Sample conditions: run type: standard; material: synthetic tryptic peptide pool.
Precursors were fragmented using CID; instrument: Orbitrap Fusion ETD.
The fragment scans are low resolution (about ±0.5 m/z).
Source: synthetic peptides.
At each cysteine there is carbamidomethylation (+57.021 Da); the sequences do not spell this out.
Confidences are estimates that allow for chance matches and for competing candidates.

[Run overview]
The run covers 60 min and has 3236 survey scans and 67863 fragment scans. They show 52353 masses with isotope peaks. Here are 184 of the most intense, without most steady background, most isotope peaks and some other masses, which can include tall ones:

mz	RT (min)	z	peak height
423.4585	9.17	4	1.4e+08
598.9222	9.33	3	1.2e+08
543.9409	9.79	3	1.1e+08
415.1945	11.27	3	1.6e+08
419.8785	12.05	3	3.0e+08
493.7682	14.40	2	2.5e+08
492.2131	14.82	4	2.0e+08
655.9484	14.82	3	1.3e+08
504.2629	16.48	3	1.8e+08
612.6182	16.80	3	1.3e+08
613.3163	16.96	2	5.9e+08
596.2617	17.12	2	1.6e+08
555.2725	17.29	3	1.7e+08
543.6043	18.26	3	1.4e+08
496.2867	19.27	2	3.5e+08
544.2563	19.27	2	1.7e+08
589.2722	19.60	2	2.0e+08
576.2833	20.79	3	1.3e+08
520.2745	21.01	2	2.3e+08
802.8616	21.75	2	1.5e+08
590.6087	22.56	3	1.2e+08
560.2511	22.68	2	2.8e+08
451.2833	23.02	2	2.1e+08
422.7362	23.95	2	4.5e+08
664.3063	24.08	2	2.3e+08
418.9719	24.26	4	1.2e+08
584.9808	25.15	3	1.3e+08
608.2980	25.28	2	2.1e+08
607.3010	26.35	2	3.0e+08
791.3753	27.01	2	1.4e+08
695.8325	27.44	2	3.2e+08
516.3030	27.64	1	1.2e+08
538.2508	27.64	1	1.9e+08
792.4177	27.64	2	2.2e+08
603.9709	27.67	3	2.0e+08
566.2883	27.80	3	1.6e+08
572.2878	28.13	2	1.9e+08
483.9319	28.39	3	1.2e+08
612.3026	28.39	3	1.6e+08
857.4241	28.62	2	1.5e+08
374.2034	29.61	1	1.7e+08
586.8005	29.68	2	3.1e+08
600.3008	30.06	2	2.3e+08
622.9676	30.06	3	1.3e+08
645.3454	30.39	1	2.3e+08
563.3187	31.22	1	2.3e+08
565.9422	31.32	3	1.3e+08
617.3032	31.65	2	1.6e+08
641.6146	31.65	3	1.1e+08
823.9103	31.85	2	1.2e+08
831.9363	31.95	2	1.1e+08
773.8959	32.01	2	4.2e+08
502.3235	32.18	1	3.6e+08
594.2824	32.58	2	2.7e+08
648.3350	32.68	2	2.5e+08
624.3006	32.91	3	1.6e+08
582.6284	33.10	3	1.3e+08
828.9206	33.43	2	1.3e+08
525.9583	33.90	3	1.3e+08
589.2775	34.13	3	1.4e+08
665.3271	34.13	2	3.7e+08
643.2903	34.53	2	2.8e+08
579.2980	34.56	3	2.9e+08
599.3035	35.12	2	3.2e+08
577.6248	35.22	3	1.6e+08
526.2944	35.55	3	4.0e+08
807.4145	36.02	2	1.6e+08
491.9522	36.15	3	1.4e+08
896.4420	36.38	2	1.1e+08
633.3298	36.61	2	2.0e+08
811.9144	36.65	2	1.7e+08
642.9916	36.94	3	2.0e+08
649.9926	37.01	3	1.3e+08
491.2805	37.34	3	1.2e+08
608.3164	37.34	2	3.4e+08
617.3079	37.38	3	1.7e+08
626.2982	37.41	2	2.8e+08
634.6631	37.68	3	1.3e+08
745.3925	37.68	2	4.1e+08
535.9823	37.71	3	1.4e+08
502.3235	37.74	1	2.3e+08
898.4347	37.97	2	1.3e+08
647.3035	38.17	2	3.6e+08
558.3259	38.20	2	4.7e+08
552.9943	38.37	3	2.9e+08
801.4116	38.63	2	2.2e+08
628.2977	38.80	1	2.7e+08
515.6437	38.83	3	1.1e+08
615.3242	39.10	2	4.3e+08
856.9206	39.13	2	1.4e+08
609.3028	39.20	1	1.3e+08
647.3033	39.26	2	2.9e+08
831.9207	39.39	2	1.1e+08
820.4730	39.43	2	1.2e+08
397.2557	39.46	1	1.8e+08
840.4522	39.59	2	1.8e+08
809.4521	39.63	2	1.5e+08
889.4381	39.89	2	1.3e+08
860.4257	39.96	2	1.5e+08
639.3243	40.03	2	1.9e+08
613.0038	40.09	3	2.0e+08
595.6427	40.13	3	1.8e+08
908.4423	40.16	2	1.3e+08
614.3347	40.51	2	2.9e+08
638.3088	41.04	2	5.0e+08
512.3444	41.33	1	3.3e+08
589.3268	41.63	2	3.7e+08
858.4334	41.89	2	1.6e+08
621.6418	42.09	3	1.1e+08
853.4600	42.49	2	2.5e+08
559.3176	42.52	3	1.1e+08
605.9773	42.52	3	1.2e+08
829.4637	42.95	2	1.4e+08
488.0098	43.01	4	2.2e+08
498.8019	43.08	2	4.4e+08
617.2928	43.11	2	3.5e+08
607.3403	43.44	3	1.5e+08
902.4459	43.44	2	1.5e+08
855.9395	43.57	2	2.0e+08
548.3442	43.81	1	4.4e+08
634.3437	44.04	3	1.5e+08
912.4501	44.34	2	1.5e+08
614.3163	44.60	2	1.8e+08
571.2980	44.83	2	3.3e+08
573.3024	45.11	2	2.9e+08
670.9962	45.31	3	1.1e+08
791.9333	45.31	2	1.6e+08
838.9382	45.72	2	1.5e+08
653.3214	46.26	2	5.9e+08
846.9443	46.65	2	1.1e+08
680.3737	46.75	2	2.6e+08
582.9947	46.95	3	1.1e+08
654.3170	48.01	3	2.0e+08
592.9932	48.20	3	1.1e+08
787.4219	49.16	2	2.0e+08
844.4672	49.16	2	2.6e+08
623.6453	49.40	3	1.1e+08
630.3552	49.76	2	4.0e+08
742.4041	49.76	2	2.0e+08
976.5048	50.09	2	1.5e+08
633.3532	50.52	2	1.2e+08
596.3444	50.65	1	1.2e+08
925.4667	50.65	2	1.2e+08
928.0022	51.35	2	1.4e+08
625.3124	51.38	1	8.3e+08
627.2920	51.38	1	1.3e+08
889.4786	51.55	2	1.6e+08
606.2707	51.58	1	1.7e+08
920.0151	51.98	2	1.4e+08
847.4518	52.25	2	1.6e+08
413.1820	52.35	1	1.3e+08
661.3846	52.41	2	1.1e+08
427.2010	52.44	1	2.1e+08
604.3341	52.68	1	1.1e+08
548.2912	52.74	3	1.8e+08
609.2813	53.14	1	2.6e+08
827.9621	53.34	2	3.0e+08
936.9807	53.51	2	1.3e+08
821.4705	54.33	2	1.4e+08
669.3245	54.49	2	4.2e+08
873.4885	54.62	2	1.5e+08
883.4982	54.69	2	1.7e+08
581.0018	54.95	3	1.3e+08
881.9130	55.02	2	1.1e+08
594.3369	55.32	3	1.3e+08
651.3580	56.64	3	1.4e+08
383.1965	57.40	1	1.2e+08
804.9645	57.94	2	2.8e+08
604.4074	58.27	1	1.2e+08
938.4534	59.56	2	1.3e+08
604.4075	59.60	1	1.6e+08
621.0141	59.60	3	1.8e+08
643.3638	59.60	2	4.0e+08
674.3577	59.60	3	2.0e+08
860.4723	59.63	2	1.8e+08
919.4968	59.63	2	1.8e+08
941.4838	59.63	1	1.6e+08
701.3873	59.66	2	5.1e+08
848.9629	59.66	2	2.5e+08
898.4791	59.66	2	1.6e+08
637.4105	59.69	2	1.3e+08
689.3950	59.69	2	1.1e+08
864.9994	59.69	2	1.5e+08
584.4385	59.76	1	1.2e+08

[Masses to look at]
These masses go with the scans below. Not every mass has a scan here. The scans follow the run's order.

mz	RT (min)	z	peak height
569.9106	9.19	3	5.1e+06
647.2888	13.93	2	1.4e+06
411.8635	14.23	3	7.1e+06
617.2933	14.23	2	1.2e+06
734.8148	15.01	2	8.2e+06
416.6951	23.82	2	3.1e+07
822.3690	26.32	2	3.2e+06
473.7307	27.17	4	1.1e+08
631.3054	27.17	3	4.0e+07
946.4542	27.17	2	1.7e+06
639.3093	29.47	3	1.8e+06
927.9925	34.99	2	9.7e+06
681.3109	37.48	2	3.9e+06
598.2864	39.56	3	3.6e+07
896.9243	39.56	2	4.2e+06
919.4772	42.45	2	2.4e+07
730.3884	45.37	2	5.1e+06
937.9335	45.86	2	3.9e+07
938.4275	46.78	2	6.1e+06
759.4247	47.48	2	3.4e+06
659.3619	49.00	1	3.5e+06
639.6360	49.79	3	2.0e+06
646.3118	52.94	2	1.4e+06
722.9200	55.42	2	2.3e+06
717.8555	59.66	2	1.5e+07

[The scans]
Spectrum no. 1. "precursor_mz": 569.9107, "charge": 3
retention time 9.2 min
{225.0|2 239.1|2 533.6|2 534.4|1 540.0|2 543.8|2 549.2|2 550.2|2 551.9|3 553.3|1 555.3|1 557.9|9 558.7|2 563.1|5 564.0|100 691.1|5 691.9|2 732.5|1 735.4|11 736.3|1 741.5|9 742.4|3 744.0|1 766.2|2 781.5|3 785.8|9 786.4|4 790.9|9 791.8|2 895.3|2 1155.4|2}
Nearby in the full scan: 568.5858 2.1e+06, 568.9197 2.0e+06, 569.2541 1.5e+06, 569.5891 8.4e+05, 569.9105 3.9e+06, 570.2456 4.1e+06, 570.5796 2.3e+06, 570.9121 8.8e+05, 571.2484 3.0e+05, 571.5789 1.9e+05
Peak assignments: [(564.0, "precursor-18^3"), (735.4, "y12^2"), (785.8, "y13^2"), (551.9, "b9^2"), (781.5, "b13^2"), (766.2, "y6"), (1155.4, "y9"), (239.1, "b2"), (895.3, "y7")]
Call: HTGEQPYECNKCGK [probable, 85%]

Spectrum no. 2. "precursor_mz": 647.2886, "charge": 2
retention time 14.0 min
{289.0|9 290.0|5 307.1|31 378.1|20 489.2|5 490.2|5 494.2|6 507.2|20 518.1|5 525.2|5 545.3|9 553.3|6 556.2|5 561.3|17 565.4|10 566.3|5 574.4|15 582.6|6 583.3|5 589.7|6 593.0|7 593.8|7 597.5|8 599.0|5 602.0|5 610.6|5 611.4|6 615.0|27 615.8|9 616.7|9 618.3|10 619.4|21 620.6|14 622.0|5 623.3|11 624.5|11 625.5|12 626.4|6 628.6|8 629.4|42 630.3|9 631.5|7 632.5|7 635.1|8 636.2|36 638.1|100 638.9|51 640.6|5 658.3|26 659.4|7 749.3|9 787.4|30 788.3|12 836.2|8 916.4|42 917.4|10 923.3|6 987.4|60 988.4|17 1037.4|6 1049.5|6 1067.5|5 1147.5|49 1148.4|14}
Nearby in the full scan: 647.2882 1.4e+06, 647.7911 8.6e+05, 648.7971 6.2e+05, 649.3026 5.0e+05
Peak assignments: [(638.1, "precursor-18^2"), (987.4, "b9"), (1147.5, "b10"), (916.4, "b8"), (636.2, "y5"), (307.1, "y2"), (787.4, "b7"), (658.3, "b6"), (507.2, "y4"), (378.1, "y3"), (988.4, "b9 isotope"), (1148.4, "b10 isotope"), (788.3, "b7 isotope"), (917.4, "b8 isotope"), (749.3, "y6"), (289.0, "y2-18"), (545.3, "b5"), (836.2, "y7"), (659.4, "b6 isotope"), (923.3, "y8"), (1037.4, "y9"), (489.2, "y4-18")]
Call: KQNSSIEEACQ [secure, 99%]

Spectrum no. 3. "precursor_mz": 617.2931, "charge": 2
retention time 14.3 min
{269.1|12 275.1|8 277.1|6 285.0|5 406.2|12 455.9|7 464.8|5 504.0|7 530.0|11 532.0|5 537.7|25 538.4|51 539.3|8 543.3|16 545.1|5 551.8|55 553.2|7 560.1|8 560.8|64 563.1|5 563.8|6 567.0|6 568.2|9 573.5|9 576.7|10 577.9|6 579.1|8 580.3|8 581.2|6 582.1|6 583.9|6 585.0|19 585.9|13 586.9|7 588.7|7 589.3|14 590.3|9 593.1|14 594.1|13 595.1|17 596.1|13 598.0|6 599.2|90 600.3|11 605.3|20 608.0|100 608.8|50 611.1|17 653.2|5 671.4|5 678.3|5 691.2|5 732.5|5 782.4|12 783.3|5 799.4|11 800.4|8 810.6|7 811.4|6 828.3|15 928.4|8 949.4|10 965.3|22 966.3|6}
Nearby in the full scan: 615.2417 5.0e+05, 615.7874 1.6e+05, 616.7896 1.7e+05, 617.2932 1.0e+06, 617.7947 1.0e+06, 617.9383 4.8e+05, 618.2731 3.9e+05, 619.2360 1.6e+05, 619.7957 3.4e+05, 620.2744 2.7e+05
Peak assignments: [(608.0, "precursor-18^2"), (551.8, "b9^2"), (538.4, "y8^2"), (965.3, "b8"), (543.3, "y4"), (828.3, "b7"), (269.1, "y2"), (406.2, "y3"), (799.4, "y6"), (928.4, "y7"), (966.3, "b8 isotope"), (691.2, "b6"), (563.1, "b5"), (464.8, "y7^2"), (671.4, "y5")]
Call: SAFEQQHHHL [secure, 99%]

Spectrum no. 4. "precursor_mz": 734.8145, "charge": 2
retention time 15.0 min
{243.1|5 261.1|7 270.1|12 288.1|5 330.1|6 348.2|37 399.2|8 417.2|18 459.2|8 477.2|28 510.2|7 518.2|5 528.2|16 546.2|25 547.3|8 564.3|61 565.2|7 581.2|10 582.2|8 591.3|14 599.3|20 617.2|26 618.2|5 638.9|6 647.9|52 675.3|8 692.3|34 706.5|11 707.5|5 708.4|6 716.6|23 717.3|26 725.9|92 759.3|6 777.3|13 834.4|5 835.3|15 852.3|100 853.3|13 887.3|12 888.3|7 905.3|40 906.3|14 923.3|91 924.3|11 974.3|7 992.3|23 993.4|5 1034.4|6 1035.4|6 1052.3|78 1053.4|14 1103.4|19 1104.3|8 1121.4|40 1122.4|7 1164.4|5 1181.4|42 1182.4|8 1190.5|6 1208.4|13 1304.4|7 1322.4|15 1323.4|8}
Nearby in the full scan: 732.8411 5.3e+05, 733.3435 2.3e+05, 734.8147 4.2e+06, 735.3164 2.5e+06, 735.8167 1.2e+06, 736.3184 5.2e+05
Peak assignments: [(852.3, "y7"), (725.9, "precursor-18^2"), (923.3, "y8"), (1052.3, "y9"), (564.3, "y5"), (647.9, "y11^2"), (1181.4, "y10"), (905.3, "b8"), (1121.4, "b10"), (348.2, "y3"), (692.3, "y6"), (477.2, "y4"), (617.2, "b6"), (546.2, "b5"), (992.3, "b9"), (599.3, "b6-18"), (1103.4, "b10-18"), (417.2, "b4"), (528.2, "b5-18"), (1322.4, "b12"), (835.3, "y7-17"), (591.3, "y10^2"), (1053.4, "y9 isotope"), (777.3, "b7"), (1208.4, "b11"), (853.3, "y7 isotope"), (270.1, "b3-18"), (887.3, "b8-18"), (924.3, "y8 isotope"), (1323.4, "b12 isotope"), (675.3, "y6-17"), (1182.4, "y10 isotope"), (399.2, "b4-18"), (459.2, "y4-18"), (565.2, "y5 isotope"), (974.3, "b9-18"), (1304.4, "b12-18"), (1122.4, "b10 isotope"), (261.1, "y2"), (638.9, "y11-18^2"), (330.1, "y3-18"), (1035.4, "y9-17"), (1034.4, "y9-18"), (1190.5, "b11-18"), (759.3, "b7-18"), (288.1, "b3"), (1164.4, "y10-17"), (518.2, "a5"), (243.1, "y2-18"), (618.2, "b6 isotope"), (834.4, "y7-18"), (993.4, "b9 isotope")]
Call: SSIEEACQSESNK [secure, 99%]

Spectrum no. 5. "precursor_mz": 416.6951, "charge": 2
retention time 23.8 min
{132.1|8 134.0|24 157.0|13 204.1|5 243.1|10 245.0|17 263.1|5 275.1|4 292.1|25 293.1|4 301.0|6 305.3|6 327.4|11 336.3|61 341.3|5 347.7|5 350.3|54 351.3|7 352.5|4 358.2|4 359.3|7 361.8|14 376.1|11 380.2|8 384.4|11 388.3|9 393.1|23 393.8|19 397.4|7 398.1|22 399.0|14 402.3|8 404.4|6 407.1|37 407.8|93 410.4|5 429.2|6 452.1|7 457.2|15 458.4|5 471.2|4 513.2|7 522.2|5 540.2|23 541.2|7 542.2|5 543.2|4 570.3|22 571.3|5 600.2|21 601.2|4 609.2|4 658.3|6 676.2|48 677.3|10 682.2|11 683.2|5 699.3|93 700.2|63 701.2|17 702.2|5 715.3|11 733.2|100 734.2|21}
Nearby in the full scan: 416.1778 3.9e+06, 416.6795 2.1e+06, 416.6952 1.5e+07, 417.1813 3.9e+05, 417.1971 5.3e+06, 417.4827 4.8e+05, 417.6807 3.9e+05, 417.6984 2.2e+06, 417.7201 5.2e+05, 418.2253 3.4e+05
Peak assignments: [(733.2, "y6"), (699.3, "b6"), (407.8, "precursor-18^2"), (350.3, "b6^2"), (676.2, "y5"), (292.1, "a3"), (134.0, "y1"), (570.3, "b5"), (734.2, "y6 isotope"), (245.0, "y2-18"), (457.2, "b4"), (157.0, "b2"), (376.1, "y3"), (715.3, "y6-18"), (677.3, "y5 isotope"), (513.2, "y4"), (429.2, "a4"), (658.3, "y5-18"), (458.4, "b4 isotope"), (571.3, "b5 isotope"), (263.1, "y2")]
Call: VGYHLED [secure, 99%]

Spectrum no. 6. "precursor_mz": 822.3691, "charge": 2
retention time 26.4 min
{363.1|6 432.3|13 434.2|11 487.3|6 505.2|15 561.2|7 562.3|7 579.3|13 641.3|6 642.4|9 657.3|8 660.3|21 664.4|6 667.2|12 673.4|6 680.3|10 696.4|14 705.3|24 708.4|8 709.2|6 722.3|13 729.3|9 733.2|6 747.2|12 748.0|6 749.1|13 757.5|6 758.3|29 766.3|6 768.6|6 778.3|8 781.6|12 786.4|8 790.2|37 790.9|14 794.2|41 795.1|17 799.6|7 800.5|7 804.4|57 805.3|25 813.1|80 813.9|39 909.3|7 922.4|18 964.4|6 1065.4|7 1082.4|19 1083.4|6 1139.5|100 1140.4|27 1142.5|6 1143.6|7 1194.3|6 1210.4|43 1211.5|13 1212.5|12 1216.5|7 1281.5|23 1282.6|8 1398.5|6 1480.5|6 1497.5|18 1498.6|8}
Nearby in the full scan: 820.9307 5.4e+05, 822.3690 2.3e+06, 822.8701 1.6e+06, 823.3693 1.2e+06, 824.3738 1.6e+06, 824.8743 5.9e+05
Peak assignments: [(1139.5, "y9"), (813.1, "precursor-18^2"), (1210.4, "y10"), (794.2, "y6"), (1140.4, "y9 isotope"), (705.3, "y12^2 or b7-17"), (1281.5, "y11"), (1082.4, "y8"), (1497.5, "b13"), (922.4, "y7"), (795.1, "y6 isotope"), (505.2, "b5"), (696.4, "y12-18^2"), (579.3, "y4"), (722.3, "b7"), (749.1, "y13^2"), (432.3, "y3"), (1211.5, "y10 isotope"), (434.2, "b4"), (680.3, "y5"), (1282.6, "y11 isotope"), (1498.6, "b13 isotope"), (1194.3, "b11-18"), (363.1, "b3"), (1480.5, "b13-17"), (1398.5, "b12"), (487.3, "b5-18"), (964.4, "b9"), (641.3, "y11^2"), (1083.4, "y8 isotope")]
Call: FSQAAGCQNTM(+15.99)WVK [secure, 99%]

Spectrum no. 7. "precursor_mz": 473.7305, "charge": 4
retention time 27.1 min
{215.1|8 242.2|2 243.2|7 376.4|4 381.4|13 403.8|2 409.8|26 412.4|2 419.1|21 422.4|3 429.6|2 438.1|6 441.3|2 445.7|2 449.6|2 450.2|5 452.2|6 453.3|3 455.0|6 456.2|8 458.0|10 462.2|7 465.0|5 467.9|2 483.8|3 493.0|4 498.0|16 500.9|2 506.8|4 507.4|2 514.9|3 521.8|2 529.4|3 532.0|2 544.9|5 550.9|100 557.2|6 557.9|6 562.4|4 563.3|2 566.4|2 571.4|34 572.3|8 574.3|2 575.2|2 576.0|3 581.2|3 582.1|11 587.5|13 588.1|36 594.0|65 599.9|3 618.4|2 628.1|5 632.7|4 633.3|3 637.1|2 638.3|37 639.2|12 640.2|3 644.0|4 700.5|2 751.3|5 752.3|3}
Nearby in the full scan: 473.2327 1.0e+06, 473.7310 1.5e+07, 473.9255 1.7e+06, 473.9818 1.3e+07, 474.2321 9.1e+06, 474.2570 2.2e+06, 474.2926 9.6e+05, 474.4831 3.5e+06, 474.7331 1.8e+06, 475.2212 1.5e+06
Peak assignments: [(550.9, "y14^3"), (594.0, "y15^3"), (638.3, "y6"), (571.4, "b9^2"), (419.1, "b10^3"), (498.0, "b8^2"), (381.4, "b9^3"), (639.2, "y6 isotope"), (215.1, "a2"), (243.2, "b2"), (452.2, "y4"), (751.3, "y7"), (581.2, "y5"), (752.3, "y7 isotope")]
Call: IESYLHNHFIGEGM(+15.99)TK [secure, 99%]

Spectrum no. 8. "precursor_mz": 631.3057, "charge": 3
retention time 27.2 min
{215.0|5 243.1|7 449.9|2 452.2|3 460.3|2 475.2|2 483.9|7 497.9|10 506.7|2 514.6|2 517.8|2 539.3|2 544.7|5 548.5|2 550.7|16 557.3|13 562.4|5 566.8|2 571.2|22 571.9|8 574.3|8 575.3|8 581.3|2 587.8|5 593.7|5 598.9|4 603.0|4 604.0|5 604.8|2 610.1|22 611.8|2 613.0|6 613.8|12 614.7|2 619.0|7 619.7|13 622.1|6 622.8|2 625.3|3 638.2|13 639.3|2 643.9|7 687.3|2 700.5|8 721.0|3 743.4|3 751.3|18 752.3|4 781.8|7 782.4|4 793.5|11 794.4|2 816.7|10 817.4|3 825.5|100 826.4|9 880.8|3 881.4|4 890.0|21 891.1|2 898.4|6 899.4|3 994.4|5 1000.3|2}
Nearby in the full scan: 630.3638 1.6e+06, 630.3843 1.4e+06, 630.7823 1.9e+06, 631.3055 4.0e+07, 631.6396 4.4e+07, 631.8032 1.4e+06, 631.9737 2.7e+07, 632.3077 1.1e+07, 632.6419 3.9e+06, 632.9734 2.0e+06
Same neutral mass as scan 7, in a different charge state and at about the same time. The peaks in common include scan 7's b2, b8^2, b9^2, y4, y6, y7 and y14^3.
Peak assignments: [(825.5, "y14^2"), (571.2, "b9^2"), (890.0, "y15^2"), (751.3, "y7"), (550.7, "y14^3"), (638.2, "y6"), (497.9, "b8^2"), (700.5, "y12^2"), (575.3, "y10^2"), (781.8, "y13^2"), (243.1, "b2"), (643.9, "y11^2"), (898.4, "y8"), (215.0, "a2"), (994.4, "b8"), (752.3, "y7 isotope"), (452.2, "y4"), (721.0, "b12^2"), (743.4, "b6"), (899.4, "y8 isotope"), (639.3, "y6 isotope")]
Call: IESYLHNHFIGEGM(+15.99)TK [secure, 99%]

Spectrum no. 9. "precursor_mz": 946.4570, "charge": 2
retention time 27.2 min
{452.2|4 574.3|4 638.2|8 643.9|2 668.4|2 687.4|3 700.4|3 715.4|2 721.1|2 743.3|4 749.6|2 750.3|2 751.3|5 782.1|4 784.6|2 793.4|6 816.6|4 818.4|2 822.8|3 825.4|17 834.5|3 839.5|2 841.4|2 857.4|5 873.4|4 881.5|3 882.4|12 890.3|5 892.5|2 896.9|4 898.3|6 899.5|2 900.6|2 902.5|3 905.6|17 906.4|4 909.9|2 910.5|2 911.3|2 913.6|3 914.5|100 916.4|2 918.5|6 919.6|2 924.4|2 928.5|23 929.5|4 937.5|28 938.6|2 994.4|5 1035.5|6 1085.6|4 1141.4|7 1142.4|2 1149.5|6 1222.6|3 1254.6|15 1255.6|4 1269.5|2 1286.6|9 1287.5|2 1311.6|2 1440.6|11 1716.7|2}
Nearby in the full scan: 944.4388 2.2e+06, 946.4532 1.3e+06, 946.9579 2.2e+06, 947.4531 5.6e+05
The same neutral mass as scan 8, at another charge and at about the same time. The peaks in common include scan 8's b6, b8, y4, y6, y7, y8, y12^2 and y14^2.
Peak assignments: [(937.5, "precursor-18^2"), (825.4, "y14^2"), (1254.6, "b10"), (1440.6, "b12"), (1286.6, "y11"), (638.2, "y6"), (1141.4, "b9"), (1149.5, "y10"), (1035.5, "y9"), (898.3, "y8"), (857.4, "b7"), (994.4, "b8"), (751.3, "y7"), (743.3, "b6"), (452.2, "y4"), (1255.6, "b10 isotope"), (700.4, "y12^2"), (1142.4, "b9 isotope"), (1287.5, "y11 isotope"), (1311.6, "b11")]
Call: IESYLHNHFIGEGM(+15.99)TK [secure, 99%]

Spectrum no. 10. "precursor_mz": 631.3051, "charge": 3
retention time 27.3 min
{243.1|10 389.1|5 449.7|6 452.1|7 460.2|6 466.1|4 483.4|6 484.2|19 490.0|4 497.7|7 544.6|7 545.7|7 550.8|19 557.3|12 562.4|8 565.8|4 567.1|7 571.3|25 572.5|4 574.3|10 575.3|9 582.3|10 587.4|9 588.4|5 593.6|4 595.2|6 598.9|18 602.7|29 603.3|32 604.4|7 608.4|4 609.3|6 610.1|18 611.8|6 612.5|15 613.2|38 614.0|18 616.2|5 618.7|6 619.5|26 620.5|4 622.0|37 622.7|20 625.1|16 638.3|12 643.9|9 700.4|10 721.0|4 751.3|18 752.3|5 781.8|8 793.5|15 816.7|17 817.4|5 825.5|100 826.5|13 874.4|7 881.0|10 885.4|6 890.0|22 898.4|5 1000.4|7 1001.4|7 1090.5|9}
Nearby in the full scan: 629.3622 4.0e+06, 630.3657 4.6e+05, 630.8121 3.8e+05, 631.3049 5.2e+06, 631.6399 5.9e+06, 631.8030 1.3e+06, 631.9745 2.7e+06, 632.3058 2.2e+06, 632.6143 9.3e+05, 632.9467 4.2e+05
Same neutral mass as scan 7, at another charge and at about the same time. Shared peaks include scan 7's b2, b8^2, b9^2, y4, y6, y7 and y14^3.
Peak assignments: [(825.5, "y14^2"), (571.3, "b9^2"), (890.0, "y15^2"), (550.8, "y14^3"), (751.3, "y7"), (638.3, "y6"), (881.0, "y15-18^2"), (243.1, "b2"), (700.4, "y12^2"), (643.9, "y11^2"), (781.8, "y13^2"), (562.4, "b9-18^2"), (497.7, "b8^2"), (452.1, "y4"), (449.7, "y8^2"), (898.4, "y8"), (752.3, "y7 isotope"), (721.0, "b12^2")]
Call: IESYLHNHFIGEGM(+15.99)TK [secure, 99%]

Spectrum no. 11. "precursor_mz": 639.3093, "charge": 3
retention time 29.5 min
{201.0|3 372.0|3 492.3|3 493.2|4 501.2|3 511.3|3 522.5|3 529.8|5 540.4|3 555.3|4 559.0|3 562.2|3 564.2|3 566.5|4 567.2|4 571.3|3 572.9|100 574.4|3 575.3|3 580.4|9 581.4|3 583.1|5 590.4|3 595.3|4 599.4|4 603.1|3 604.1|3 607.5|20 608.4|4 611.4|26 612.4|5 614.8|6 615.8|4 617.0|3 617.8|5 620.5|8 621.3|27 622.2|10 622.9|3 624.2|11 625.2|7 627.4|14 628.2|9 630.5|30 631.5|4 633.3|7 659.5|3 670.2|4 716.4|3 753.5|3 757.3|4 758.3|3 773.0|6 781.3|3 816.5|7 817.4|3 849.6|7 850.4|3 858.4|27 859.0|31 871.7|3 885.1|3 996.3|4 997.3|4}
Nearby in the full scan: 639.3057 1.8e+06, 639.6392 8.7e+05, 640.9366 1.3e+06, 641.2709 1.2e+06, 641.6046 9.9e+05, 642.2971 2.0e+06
Peak assignments: [(572.9, "y15^3"), (858.4, "y8"), (624.2, "b11^2"), (580.4, "b10^2"), (816.5, "b15^2"), (773.0, "b14^2"), (529.8, "b9^2"), (599.4, "y5"), (757.3, "y7"), (670.2, "y6"), (201.0, "b2"), (885.1, "b16^2"), (372.0, "y3"), (716.4, "b13^2"), (659.5, "b12^2")]
Call: AEPRLFSQETSANISHE [secure, 99%]

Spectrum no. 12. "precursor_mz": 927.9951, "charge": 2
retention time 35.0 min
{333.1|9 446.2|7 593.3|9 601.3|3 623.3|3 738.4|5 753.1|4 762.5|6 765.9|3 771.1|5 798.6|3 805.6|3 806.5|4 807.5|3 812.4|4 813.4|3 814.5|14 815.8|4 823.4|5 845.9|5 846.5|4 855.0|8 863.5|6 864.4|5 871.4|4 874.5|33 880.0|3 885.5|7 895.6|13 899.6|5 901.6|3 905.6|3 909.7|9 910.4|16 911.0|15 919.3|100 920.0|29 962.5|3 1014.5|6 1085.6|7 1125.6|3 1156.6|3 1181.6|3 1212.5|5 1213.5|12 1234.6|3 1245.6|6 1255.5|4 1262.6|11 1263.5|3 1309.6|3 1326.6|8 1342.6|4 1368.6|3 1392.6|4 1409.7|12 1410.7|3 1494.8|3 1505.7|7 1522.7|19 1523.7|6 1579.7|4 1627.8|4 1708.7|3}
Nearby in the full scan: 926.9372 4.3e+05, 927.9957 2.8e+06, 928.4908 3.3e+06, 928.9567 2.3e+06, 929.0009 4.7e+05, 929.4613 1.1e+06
Peak assignments: [(919.3, "precursor-18^2"), (1522.7, "b13"), (814.5, "y14^2"), (1409.7, "b12"), (1262.6, "b11"), (593.3, "y5"), (333.1, "y3"), (1326.6, "y11"), (446.2, "y4"), (1505.7, "b13-17"), (1245.6, "b11-17"), (1212.5, "y10"), (1392.6, "b12-17"), (1627.8, "y14"), (806.5, "y7"), (1579.7, "b14"), (1263.5, "b11 isotope"), (1125.6, "y9"), (1708.7, "b15"), (962.5, "y8"), (1410.7, "b12 isotope"), (1309.6, "y11-17"), (1494.8, "a13"), (1234.6, "a11")]
Call: QVSTLNSYRNVFIGEK [probable, 90%]

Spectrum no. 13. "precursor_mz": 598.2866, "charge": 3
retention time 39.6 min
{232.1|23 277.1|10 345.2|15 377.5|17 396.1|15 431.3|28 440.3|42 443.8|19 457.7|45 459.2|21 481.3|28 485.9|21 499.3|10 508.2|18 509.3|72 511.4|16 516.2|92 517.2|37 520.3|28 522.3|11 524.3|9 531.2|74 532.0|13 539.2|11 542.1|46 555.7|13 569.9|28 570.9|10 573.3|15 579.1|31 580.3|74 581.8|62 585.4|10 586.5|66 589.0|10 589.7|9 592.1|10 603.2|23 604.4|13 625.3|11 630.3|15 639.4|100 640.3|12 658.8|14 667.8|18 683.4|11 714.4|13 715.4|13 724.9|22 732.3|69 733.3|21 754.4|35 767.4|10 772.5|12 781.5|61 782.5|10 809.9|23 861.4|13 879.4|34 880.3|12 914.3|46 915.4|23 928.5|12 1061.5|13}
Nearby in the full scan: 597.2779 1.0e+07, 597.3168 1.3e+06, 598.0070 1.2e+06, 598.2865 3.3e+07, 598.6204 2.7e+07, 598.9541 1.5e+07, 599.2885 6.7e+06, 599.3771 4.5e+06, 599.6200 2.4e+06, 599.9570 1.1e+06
Peak assignments: [(639.4, "b11^2"), (516.2, "y5"), (531.2, "b9^2"), (732.3, "y7"), (781.5, "b14^2"), (914.3, "b8"), (457.7, "b8^2"), (440.3, "y8^2"), (517.2, "y5 isotope"), (754.4, "b7"), (879.4, "y8"), (520.3, "y9^2"), (809.9, "b15^2"), (603.2, "y6"), (915.4, "b8 isotope"), (232.1, "y2"), (724.9, "b13^2"), (459.2, "y4"), (733.3, "y7 isotope"), (667.8, "b12^2"), (345.2, "y3"), (630.3, "b11-18^2"), (658.8, "b12-18^2"), (1061.5, "b9"), (555.7, "y10^2"), (772.5, "b14-18^2"), (880.3, "y8 isotope"), (522.3, "b9-18^2"), (683.4, "b6")]
Call: GHLIFDACFESGNLGR [secure, 99%]

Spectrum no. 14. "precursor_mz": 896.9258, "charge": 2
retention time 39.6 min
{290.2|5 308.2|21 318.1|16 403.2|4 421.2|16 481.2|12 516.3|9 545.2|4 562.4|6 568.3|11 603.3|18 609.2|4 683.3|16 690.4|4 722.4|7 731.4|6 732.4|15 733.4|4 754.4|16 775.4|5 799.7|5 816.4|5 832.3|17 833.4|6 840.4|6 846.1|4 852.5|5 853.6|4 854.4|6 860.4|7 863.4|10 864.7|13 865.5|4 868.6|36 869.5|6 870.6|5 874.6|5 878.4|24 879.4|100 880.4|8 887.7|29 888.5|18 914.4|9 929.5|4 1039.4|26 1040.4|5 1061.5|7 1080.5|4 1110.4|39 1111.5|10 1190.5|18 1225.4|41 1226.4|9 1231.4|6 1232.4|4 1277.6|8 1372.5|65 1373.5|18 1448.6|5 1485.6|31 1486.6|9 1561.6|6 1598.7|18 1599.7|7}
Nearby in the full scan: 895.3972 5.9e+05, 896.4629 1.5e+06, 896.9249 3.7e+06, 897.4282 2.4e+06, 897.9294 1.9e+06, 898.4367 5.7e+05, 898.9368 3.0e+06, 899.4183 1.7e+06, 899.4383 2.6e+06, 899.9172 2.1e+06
Same neutral mass as scan 13, at another charge and at about the same time. Shared peaks include scan 13's b6, b7, b8, b9, y5, y6, y7 and y8.
Peak assignments: [(879.4, "y8"), (1372.5, "y12"), (1225.4, "y11"), (1110.4, "y10"), (868.6, "y15^2"), (1485.6, "y13"), (887.7, "precursor-18^2"), (1039.4, "y9"), (308.2, "b3"), (1373.5, "y12 isotope"), (603.3, "y6"), (1598.7, "y14"), (1190.5, "b10"), (683.3, "b6"), (421.2, "b4"), (754.4, "b7"), (732.4, "y7"), (568.3, "b5"), (1111.5, "y10 isotope"), (1226.4, "y11 isotope"), (516.3, "y5"), (1486.6, "y13 isotope"), (914.4, "b8"), (880.4, "y8 isotope"), (1277.6, "b11"), (1061.5, "b9"), (1599.7, "y14 isotope"), (1561.6, "b14"), (290.2, "b3-18"), (1040.4, "y9 isotope"), (1448.6, "b13"), (403.2, "b4-18"), (733.4, "y7 isotope")]
Call: GHLIFDACFESGNLGR [secure, 99%]

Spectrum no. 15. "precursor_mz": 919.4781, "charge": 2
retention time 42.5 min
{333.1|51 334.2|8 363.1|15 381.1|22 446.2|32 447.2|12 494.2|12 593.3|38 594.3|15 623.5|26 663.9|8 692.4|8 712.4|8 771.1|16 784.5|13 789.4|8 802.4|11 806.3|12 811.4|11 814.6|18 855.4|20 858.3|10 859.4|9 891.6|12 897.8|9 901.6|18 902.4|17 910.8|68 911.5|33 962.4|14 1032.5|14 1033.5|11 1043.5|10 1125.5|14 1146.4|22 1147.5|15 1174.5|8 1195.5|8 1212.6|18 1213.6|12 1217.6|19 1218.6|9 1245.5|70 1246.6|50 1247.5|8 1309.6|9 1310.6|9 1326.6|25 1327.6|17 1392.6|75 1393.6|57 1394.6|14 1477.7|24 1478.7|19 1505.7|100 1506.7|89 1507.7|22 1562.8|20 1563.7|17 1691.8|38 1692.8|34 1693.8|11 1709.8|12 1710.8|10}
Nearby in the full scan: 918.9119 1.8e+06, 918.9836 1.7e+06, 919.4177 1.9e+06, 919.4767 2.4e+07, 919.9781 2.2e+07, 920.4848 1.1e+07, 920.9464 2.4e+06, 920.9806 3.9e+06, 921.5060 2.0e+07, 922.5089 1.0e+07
Relative to scan 12, the neutral mass is about 17.03 Da lighter. The peaks in common include that scan's y4, y5, y7, y8, y9, y10, y11 and y14^2. Moved by the same mass: scan 12's b11 to 1245.5, b12 to 1392.6, b13 to 1505.7, b14 to 1562.8, b15 to 1691.8.
Peak assignments: [(1505.7, "b13"), (1506.7, "b13 isotope"), (1392.6, "b12"), (1245.5, "b11"), (910.8, "precursor-18^2"), (1393.6, "b12 isotope"), (333.1, "y3"), (1246.6, "b11 isotope"), (593.3, "y5"), (1691.8, "b15"), (1692.8, "b15 isotope"), (446.2, "y4"), (1326.6, "y11"), (1477.7, "a13"), (381.1, "b4-18"), (1146.4, "b10"), (1562.8, "b14"), (1217.6, "a11"), (814.6, "y14^2"), (1212.6, "y10"), (1327.6, "y11 isotope"), (1563.7, "b14 isotope"), (771.1, "y13^2"), (594.3, "y5 isotope"), (1147.5, "b10 isotope"), (1032.5, "b9"), (1125.5, "y9"), (962.4, "y8"), (447.2, "y4 isotope"), (1213.6, "y10 isotope"), (806.3, "y7"), (494.2, "b5-18"), (1709.8, "y15-17"), (1033.5, "b9 isotope"), (858.3, "b8-18"), (1710.8, "y15-17 isotope"), (1309.6, "y11-17"), (1310.6, "y11-17 isotope"), (692.4, "y6"), (1195.5, "y10-17"), (789.4, "y7-17"), (663.9, "y11^2")]
Call: (-17.03)-QVSTLNSYRNVFIGEK [secure, 99%]

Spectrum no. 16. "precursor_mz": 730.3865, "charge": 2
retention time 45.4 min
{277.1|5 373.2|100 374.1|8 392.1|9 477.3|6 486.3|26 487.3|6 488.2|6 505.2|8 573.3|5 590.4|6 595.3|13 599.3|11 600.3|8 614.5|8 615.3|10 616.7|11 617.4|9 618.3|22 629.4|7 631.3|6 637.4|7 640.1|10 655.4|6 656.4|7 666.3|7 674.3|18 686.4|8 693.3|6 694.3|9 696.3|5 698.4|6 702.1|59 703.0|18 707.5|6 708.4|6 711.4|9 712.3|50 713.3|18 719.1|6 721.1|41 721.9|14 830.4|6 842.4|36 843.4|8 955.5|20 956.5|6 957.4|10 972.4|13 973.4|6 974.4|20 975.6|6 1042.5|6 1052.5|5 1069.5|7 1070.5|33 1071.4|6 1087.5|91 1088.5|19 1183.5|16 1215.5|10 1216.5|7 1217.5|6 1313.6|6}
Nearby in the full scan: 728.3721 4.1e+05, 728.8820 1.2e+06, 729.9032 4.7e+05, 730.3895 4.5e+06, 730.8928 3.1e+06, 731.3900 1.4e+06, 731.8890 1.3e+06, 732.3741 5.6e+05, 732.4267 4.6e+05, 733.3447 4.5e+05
Peak assignments: [(373.2, "y3"), (1087.5, "b9"), (712.3, "y6-17"), (721.1, "precursor-18^2"), (842.4, "y7"), (1070.5, "b9-17"), (486.3, "y4"), (618.3, "b5"), (974.4, "b8"), (955.5, "y8"), (1088.5, "b9 isotope"), (1183.5, "y10"), (957.4, "b8-17"), (615.3, "y5"), (392.1, "b3"), (843.4, "y7 isotope"), (505.2, "b4"), (1069.5, "b9-18"), (477.3, "a4"), (590.4, "a5"), (1071.4, "b9-17 isotope"), (975.6, "b8 isotope"), (1313.6, "b11"), (277.1, "b2")]
Call: FEDLLLNEIPEK [secure, 99%]

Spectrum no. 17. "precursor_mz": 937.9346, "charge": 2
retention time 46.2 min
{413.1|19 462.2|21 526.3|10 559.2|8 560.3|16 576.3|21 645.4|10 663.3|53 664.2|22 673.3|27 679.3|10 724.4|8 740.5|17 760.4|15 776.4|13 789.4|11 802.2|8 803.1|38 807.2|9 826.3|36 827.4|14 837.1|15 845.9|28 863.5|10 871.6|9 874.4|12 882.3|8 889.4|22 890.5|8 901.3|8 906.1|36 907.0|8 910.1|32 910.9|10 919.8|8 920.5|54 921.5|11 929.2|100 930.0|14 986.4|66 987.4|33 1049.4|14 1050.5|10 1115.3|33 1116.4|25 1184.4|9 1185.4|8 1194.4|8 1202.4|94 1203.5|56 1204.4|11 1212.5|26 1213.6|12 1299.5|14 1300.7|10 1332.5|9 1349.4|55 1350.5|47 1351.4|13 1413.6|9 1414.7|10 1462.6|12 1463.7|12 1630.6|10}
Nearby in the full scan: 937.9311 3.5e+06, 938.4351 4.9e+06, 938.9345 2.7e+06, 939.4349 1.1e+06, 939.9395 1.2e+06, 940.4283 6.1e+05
Peak assignments: [(929.2, "precursor-18^2"), (1202.4, "y10"), (986.4, "y8"), (1203.5, "y10 isotope"), (1349.4, "y11"), (663.3, "y6"), (1350.5, "y11 isotope"), (826.3, "y7"), (987.4, "y8 isotope"), (1115.3, "y9"), (845.9, "y14^2"), (673.3, "b6"), (1212.5, "b10"), (1116.4, "y9 isotope"), (664.2, "y6 isotope"), (889.4, "b8"), (576.3, "y5"), (462.2, "y4"), (413.1, "b4"), (760.4, "b7"), (1299.5, "b11"), (827.4, "y7 isotope"), (1049.4, "b9"), (1462.6, "y12"), (1463.7, "y12 isotope"), (1213.6, "b10 isotope"), (789.4, "y13^2"), (645.4, "a6"), (1050.5, "b9 isotope"), (1300.7, "b11 isotope"), (526.3, "b5"), (1414.7, "b12 isotope"), (1184.4, "y10-18"), (1413.6, "b12"), (1332.5, "y11-17"), (890.5, "b8 isotope"), (1194.4, "b10-18"), (559.2, "y5-17")]
Call: LALDLFSECYSNSEAR [secure, 99%]

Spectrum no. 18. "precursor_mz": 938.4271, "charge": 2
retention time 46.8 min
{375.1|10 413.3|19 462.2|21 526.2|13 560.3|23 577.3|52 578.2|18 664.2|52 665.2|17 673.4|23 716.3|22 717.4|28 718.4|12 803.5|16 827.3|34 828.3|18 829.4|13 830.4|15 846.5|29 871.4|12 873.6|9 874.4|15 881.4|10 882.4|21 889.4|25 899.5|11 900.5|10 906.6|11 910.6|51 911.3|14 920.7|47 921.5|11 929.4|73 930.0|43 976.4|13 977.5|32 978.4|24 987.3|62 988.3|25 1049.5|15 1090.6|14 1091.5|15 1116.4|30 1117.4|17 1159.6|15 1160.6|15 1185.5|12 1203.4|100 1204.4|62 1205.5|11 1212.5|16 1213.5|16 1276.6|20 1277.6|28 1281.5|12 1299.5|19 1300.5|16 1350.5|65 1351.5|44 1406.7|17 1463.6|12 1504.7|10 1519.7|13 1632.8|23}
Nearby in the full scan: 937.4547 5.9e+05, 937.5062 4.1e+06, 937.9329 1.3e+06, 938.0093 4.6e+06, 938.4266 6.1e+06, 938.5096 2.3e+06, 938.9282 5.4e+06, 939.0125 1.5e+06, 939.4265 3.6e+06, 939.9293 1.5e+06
Compared with scan 17, this peptide measures about 0.98 Da heavier. Shared peaks include that scan's b4, b5, b6, b8, b9, b10, b11 and y4.
Peak assignments: [(1203.4, "y10"), (929.4, "precursor-18^2"), (1350.5, "y11"), (987.3, "y8"), (1204.4, "y10 isotope"), (577.3, "y5"), (664.2, "y6"), (1351.5, "y11 isotope"), (827.3, "y7"), (1116.4, "y9"), (846.5, "y14^2"), (988.3, "y8 isotope"), (889.4, "b8"), (673.4, "b6"), (560.3, "y5-17"), (462.2, "y4"), (413.3, "b4"), (1299.5, "b11"), (828.3, "y7 isotope"), (578.2, "y5 isotope"), (1117.4, "y9 isotope"), (665.2, "y6 isotope"), (1212.5, "b10"), (1300.5, "b11 isotope"), (1049.5, "b9"), (526.2, "b5"), (1463.6, "y12"), (1281.5, "b11-18"), (871.4, "b8-18"), (375.1, "y3")]
Call: LALDLFSECYSN(+0.98)SEAR [secure, 98%]

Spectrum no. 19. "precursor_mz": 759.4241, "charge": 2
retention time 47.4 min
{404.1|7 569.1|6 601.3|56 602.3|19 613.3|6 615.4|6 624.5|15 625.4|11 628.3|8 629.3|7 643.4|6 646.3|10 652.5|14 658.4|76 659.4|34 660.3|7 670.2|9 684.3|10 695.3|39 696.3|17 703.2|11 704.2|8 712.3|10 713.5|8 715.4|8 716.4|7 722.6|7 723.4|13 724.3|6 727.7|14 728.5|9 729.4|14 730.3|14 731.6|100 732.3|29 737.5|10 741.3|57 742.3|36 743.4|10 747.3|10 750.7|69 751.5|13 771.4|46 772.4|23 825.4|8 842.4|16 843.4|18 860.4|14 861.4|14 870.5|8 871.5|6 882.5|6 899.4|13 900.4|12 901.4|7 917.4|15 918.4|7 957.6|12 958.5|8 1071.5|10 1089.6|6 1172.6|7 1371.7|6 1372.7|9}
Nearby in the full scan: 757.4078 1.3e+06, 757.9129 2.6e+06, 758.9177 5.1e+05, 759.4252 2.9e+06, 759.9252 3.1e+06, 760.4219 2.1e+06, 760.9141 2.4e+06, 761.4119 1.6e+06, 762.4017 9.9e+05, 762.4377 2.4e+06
Peak assignments: [(658.4, "y6"), (750.7, "precursor-18^2"), (601.3, "y5"), (771.4, "y7"), (659.4, "y6 isotope"), (772.4, "y7 isotope"), (602.3, "y5 isotope"), (843.4, "b8-17"), (842.4, "b8-18"), (917.4, "b9"), (729.4, "b7-18"), (652.5, "y12^2"), (860.4, "b8"), (899.4, "b9-18"), (957.6, "y9"), (1071.5, "y10"), (747.3, "b7"), (958.5, "y9 isotope"), (870.5, "y8"), (1172.6, "y11"), (918.4, "b9 isotope"), (1371.7, "b13"), (643.4, "y12-18^2")]
Call: LTMTNSVLGPPFLK [secure, 99%]

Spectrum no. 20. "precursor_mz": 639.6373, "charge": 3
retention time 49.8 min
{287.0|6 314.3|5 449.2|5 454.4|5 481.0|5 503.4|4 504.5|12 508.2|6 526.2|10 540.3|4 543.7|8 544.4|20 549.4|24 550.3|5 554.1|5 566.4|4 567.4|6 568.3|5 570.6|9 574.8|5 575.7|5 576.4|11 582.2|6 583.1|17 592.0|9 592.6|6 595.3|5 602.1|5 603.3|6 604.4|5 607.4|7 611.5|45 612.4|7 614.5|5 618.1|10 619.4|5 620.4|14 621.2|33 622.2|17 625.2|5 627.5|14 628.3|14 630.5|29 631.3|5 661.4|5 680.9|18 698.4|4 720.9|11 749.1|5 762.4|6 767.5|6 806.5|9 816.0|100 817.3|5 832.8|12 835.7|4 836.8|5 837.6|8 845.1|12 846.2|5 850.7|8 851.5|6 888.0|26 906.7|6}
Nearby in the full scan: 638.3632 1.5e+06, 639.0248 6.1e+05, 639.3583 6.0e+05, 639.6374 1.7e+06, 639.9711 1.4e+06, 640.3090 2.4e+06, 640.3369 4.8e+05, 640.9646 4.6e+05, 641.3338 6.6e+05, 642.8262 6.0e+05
Peak assignments: none
Call: unidentified

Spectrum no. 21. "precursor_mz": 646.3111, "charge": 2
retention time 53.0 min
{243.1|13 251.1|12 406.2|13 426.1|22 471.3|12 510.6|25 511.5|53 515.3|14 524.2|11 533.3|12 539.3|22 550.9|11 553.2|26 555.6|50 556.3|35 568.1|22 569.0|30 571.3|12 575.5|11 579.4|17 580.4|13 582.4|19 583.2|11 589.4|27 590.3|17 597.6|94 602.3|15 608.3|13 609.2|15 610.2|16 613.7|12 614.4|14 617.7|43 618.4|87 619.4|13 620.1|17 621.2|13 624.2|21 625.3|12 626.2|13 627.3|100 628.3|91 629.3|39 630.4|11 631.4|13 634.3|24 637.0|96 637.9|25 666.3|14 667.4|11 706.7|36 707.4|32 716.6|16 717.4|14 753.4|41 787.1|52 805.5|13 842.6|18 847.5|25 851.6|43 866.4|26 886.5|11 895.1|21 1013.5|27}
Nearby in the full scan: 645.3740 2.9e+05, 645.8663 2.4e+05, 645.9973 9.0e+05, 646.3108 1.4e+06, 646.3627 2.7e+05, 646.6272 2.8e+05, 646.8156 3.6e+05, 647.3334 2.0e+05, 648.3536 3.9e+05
Peak assignments: [(637.0, "precursor-18^2"), (753.4, "y7"), (1013.5, "y9"), (866.4, "y8"), (553.2, "y5"), (426.1, "b3"), (539.3, "b4"), (666.3, "y6"), (608.3, "b5-18"), (626.2, "b5"), (406.2, "y4"), (251.1, "a2"), (886.5, "b7")]
Call: DYFLSLFGDSK [secure, 99%]

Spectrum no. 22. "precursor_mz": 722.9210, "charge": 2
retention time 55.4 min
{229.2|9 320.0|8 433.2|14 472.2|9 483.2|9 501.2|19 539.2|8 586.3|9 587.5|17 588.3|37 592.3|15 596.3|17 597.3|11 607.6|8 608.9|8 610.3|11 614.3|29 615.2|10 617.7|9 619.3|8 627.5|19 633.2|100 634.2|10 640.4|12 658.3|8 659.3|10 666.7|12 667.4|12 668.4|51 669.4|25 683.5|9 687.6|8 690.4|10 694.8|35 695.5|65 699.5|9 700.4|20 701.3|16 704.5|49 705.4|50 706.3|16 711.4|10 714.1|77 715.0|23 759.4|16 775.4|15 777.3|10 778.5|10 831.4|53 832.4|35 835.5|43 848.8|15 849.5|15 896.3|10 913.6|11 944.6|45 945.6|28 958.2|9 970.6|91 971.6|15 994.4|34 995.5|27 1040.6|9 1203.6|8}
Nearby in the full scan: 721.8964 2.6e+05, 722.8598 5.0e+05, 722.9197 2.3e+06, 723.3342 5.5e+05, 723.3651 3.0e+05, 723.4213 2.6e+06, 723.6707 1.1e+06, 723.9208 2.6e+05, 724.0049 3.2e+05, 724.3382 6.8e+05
Peak assignments: [(714.1, "precursor-18^2"), (831.4, "y7"), (668.4, "y6"), (944.6, "y8"), (832.4, "y7 isotope"), (614.3, "b6"), (945.6, "y8 isotope"), (669.4, "y6 isotope"), (501.2, "b5"), (596.3, "b6-18"), (759.4, "b7-18"), (777.3, "b7"), (615.2, "b6 isotope"), (586.3, "a6"), (483.2, "b5-18"), (472.2, "y4")]
Call: WGSGLLYPVALLR [probable, 90%]

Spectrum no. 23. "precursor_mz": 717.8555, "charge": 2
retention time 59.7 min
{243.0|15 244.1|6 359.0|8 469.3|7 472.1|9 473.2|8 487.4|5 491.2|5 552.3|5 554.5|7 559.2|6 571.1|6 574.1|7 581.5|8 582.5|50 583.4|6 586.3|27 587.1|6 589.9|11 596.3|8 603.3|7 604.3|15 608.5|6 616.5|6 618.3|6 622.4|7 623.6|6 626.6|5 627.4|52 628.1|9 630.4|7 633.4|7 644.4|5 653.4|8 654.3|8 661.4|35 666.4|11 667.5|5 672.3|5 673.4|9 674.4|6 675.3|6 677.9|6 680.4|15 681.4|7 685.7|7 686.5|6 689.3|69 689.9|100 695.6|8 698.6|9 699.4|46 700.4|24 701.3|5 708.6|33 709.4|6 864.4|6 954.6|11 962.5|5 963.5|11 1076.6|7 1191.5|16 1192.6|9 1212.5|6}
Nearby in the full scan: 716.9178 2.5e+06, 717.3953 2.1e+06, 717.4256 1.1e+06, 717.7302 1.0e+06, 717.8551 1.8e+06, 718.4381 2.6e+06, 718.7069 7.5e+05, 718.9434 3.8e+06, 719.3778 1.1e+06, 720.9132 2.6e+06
Peak assignments: [(708.6, "precursor-18^2"), (586.3, "y5"), (680.4, "b11^2"), (963.5, "y8"), (472.1, "b4"), (359.0, "b3"), (1076.6, "y9"), (864.4, "y7"), (1212.5, "b10"), (587.1, "y5 isotope"), (571.1, "b5"), (962.5, "b8")]
Call: DGWIVDYIHIFG [probable, 90%]

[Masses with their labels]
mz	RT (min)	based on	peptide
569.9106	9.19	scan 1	HTGEQPYECNKCGK
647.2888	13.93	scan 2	KQNSSIEEACQ
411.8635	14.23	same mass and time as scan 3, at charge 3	SAFEQQHHHL
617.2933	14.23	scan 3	SAFEQQHHHL
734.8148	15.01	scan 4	SSIEEACQSESNK
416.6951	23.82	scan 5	VGYHLED
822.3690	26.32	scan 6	FSQAAGCQNTM(+15.99)WVK
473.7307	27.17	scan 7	IESYLHNHFIGEGM(+15.99)TK
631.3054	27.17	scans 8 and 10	IESYLHNHFIGEGM(+15.99)TK
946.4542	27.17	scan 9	IESYLHNHFIGEGM(+15.99)TK
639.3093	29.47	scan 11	AEPRLFSQETSANISHE
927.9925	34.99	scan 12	QVSTLNSYRNVFIGEK
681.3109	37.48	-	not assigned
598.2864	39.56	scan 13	GHLIFDACFESGNLGR
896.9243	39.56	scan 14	GHLIFDACFESGNLGR
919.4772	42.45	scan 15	(-17.03)-QVSTLNSYRNVFIGEK
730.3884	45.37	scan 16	FEDLLLNEIPEK
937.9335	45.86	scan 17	LALDLFSECYSNSEAR
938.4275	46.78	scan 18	LALDLFSECYSN(+0.98)SEAR
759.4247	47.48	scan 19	LTMTNSVLGPPFLK
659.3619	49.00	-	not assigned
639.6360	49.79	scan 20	not assigned
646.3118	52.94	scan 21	DYFLSLFGDSK
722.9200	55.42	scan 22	WGSGLLYPVALLR
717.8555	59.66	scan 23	DGWIVDYIHIFG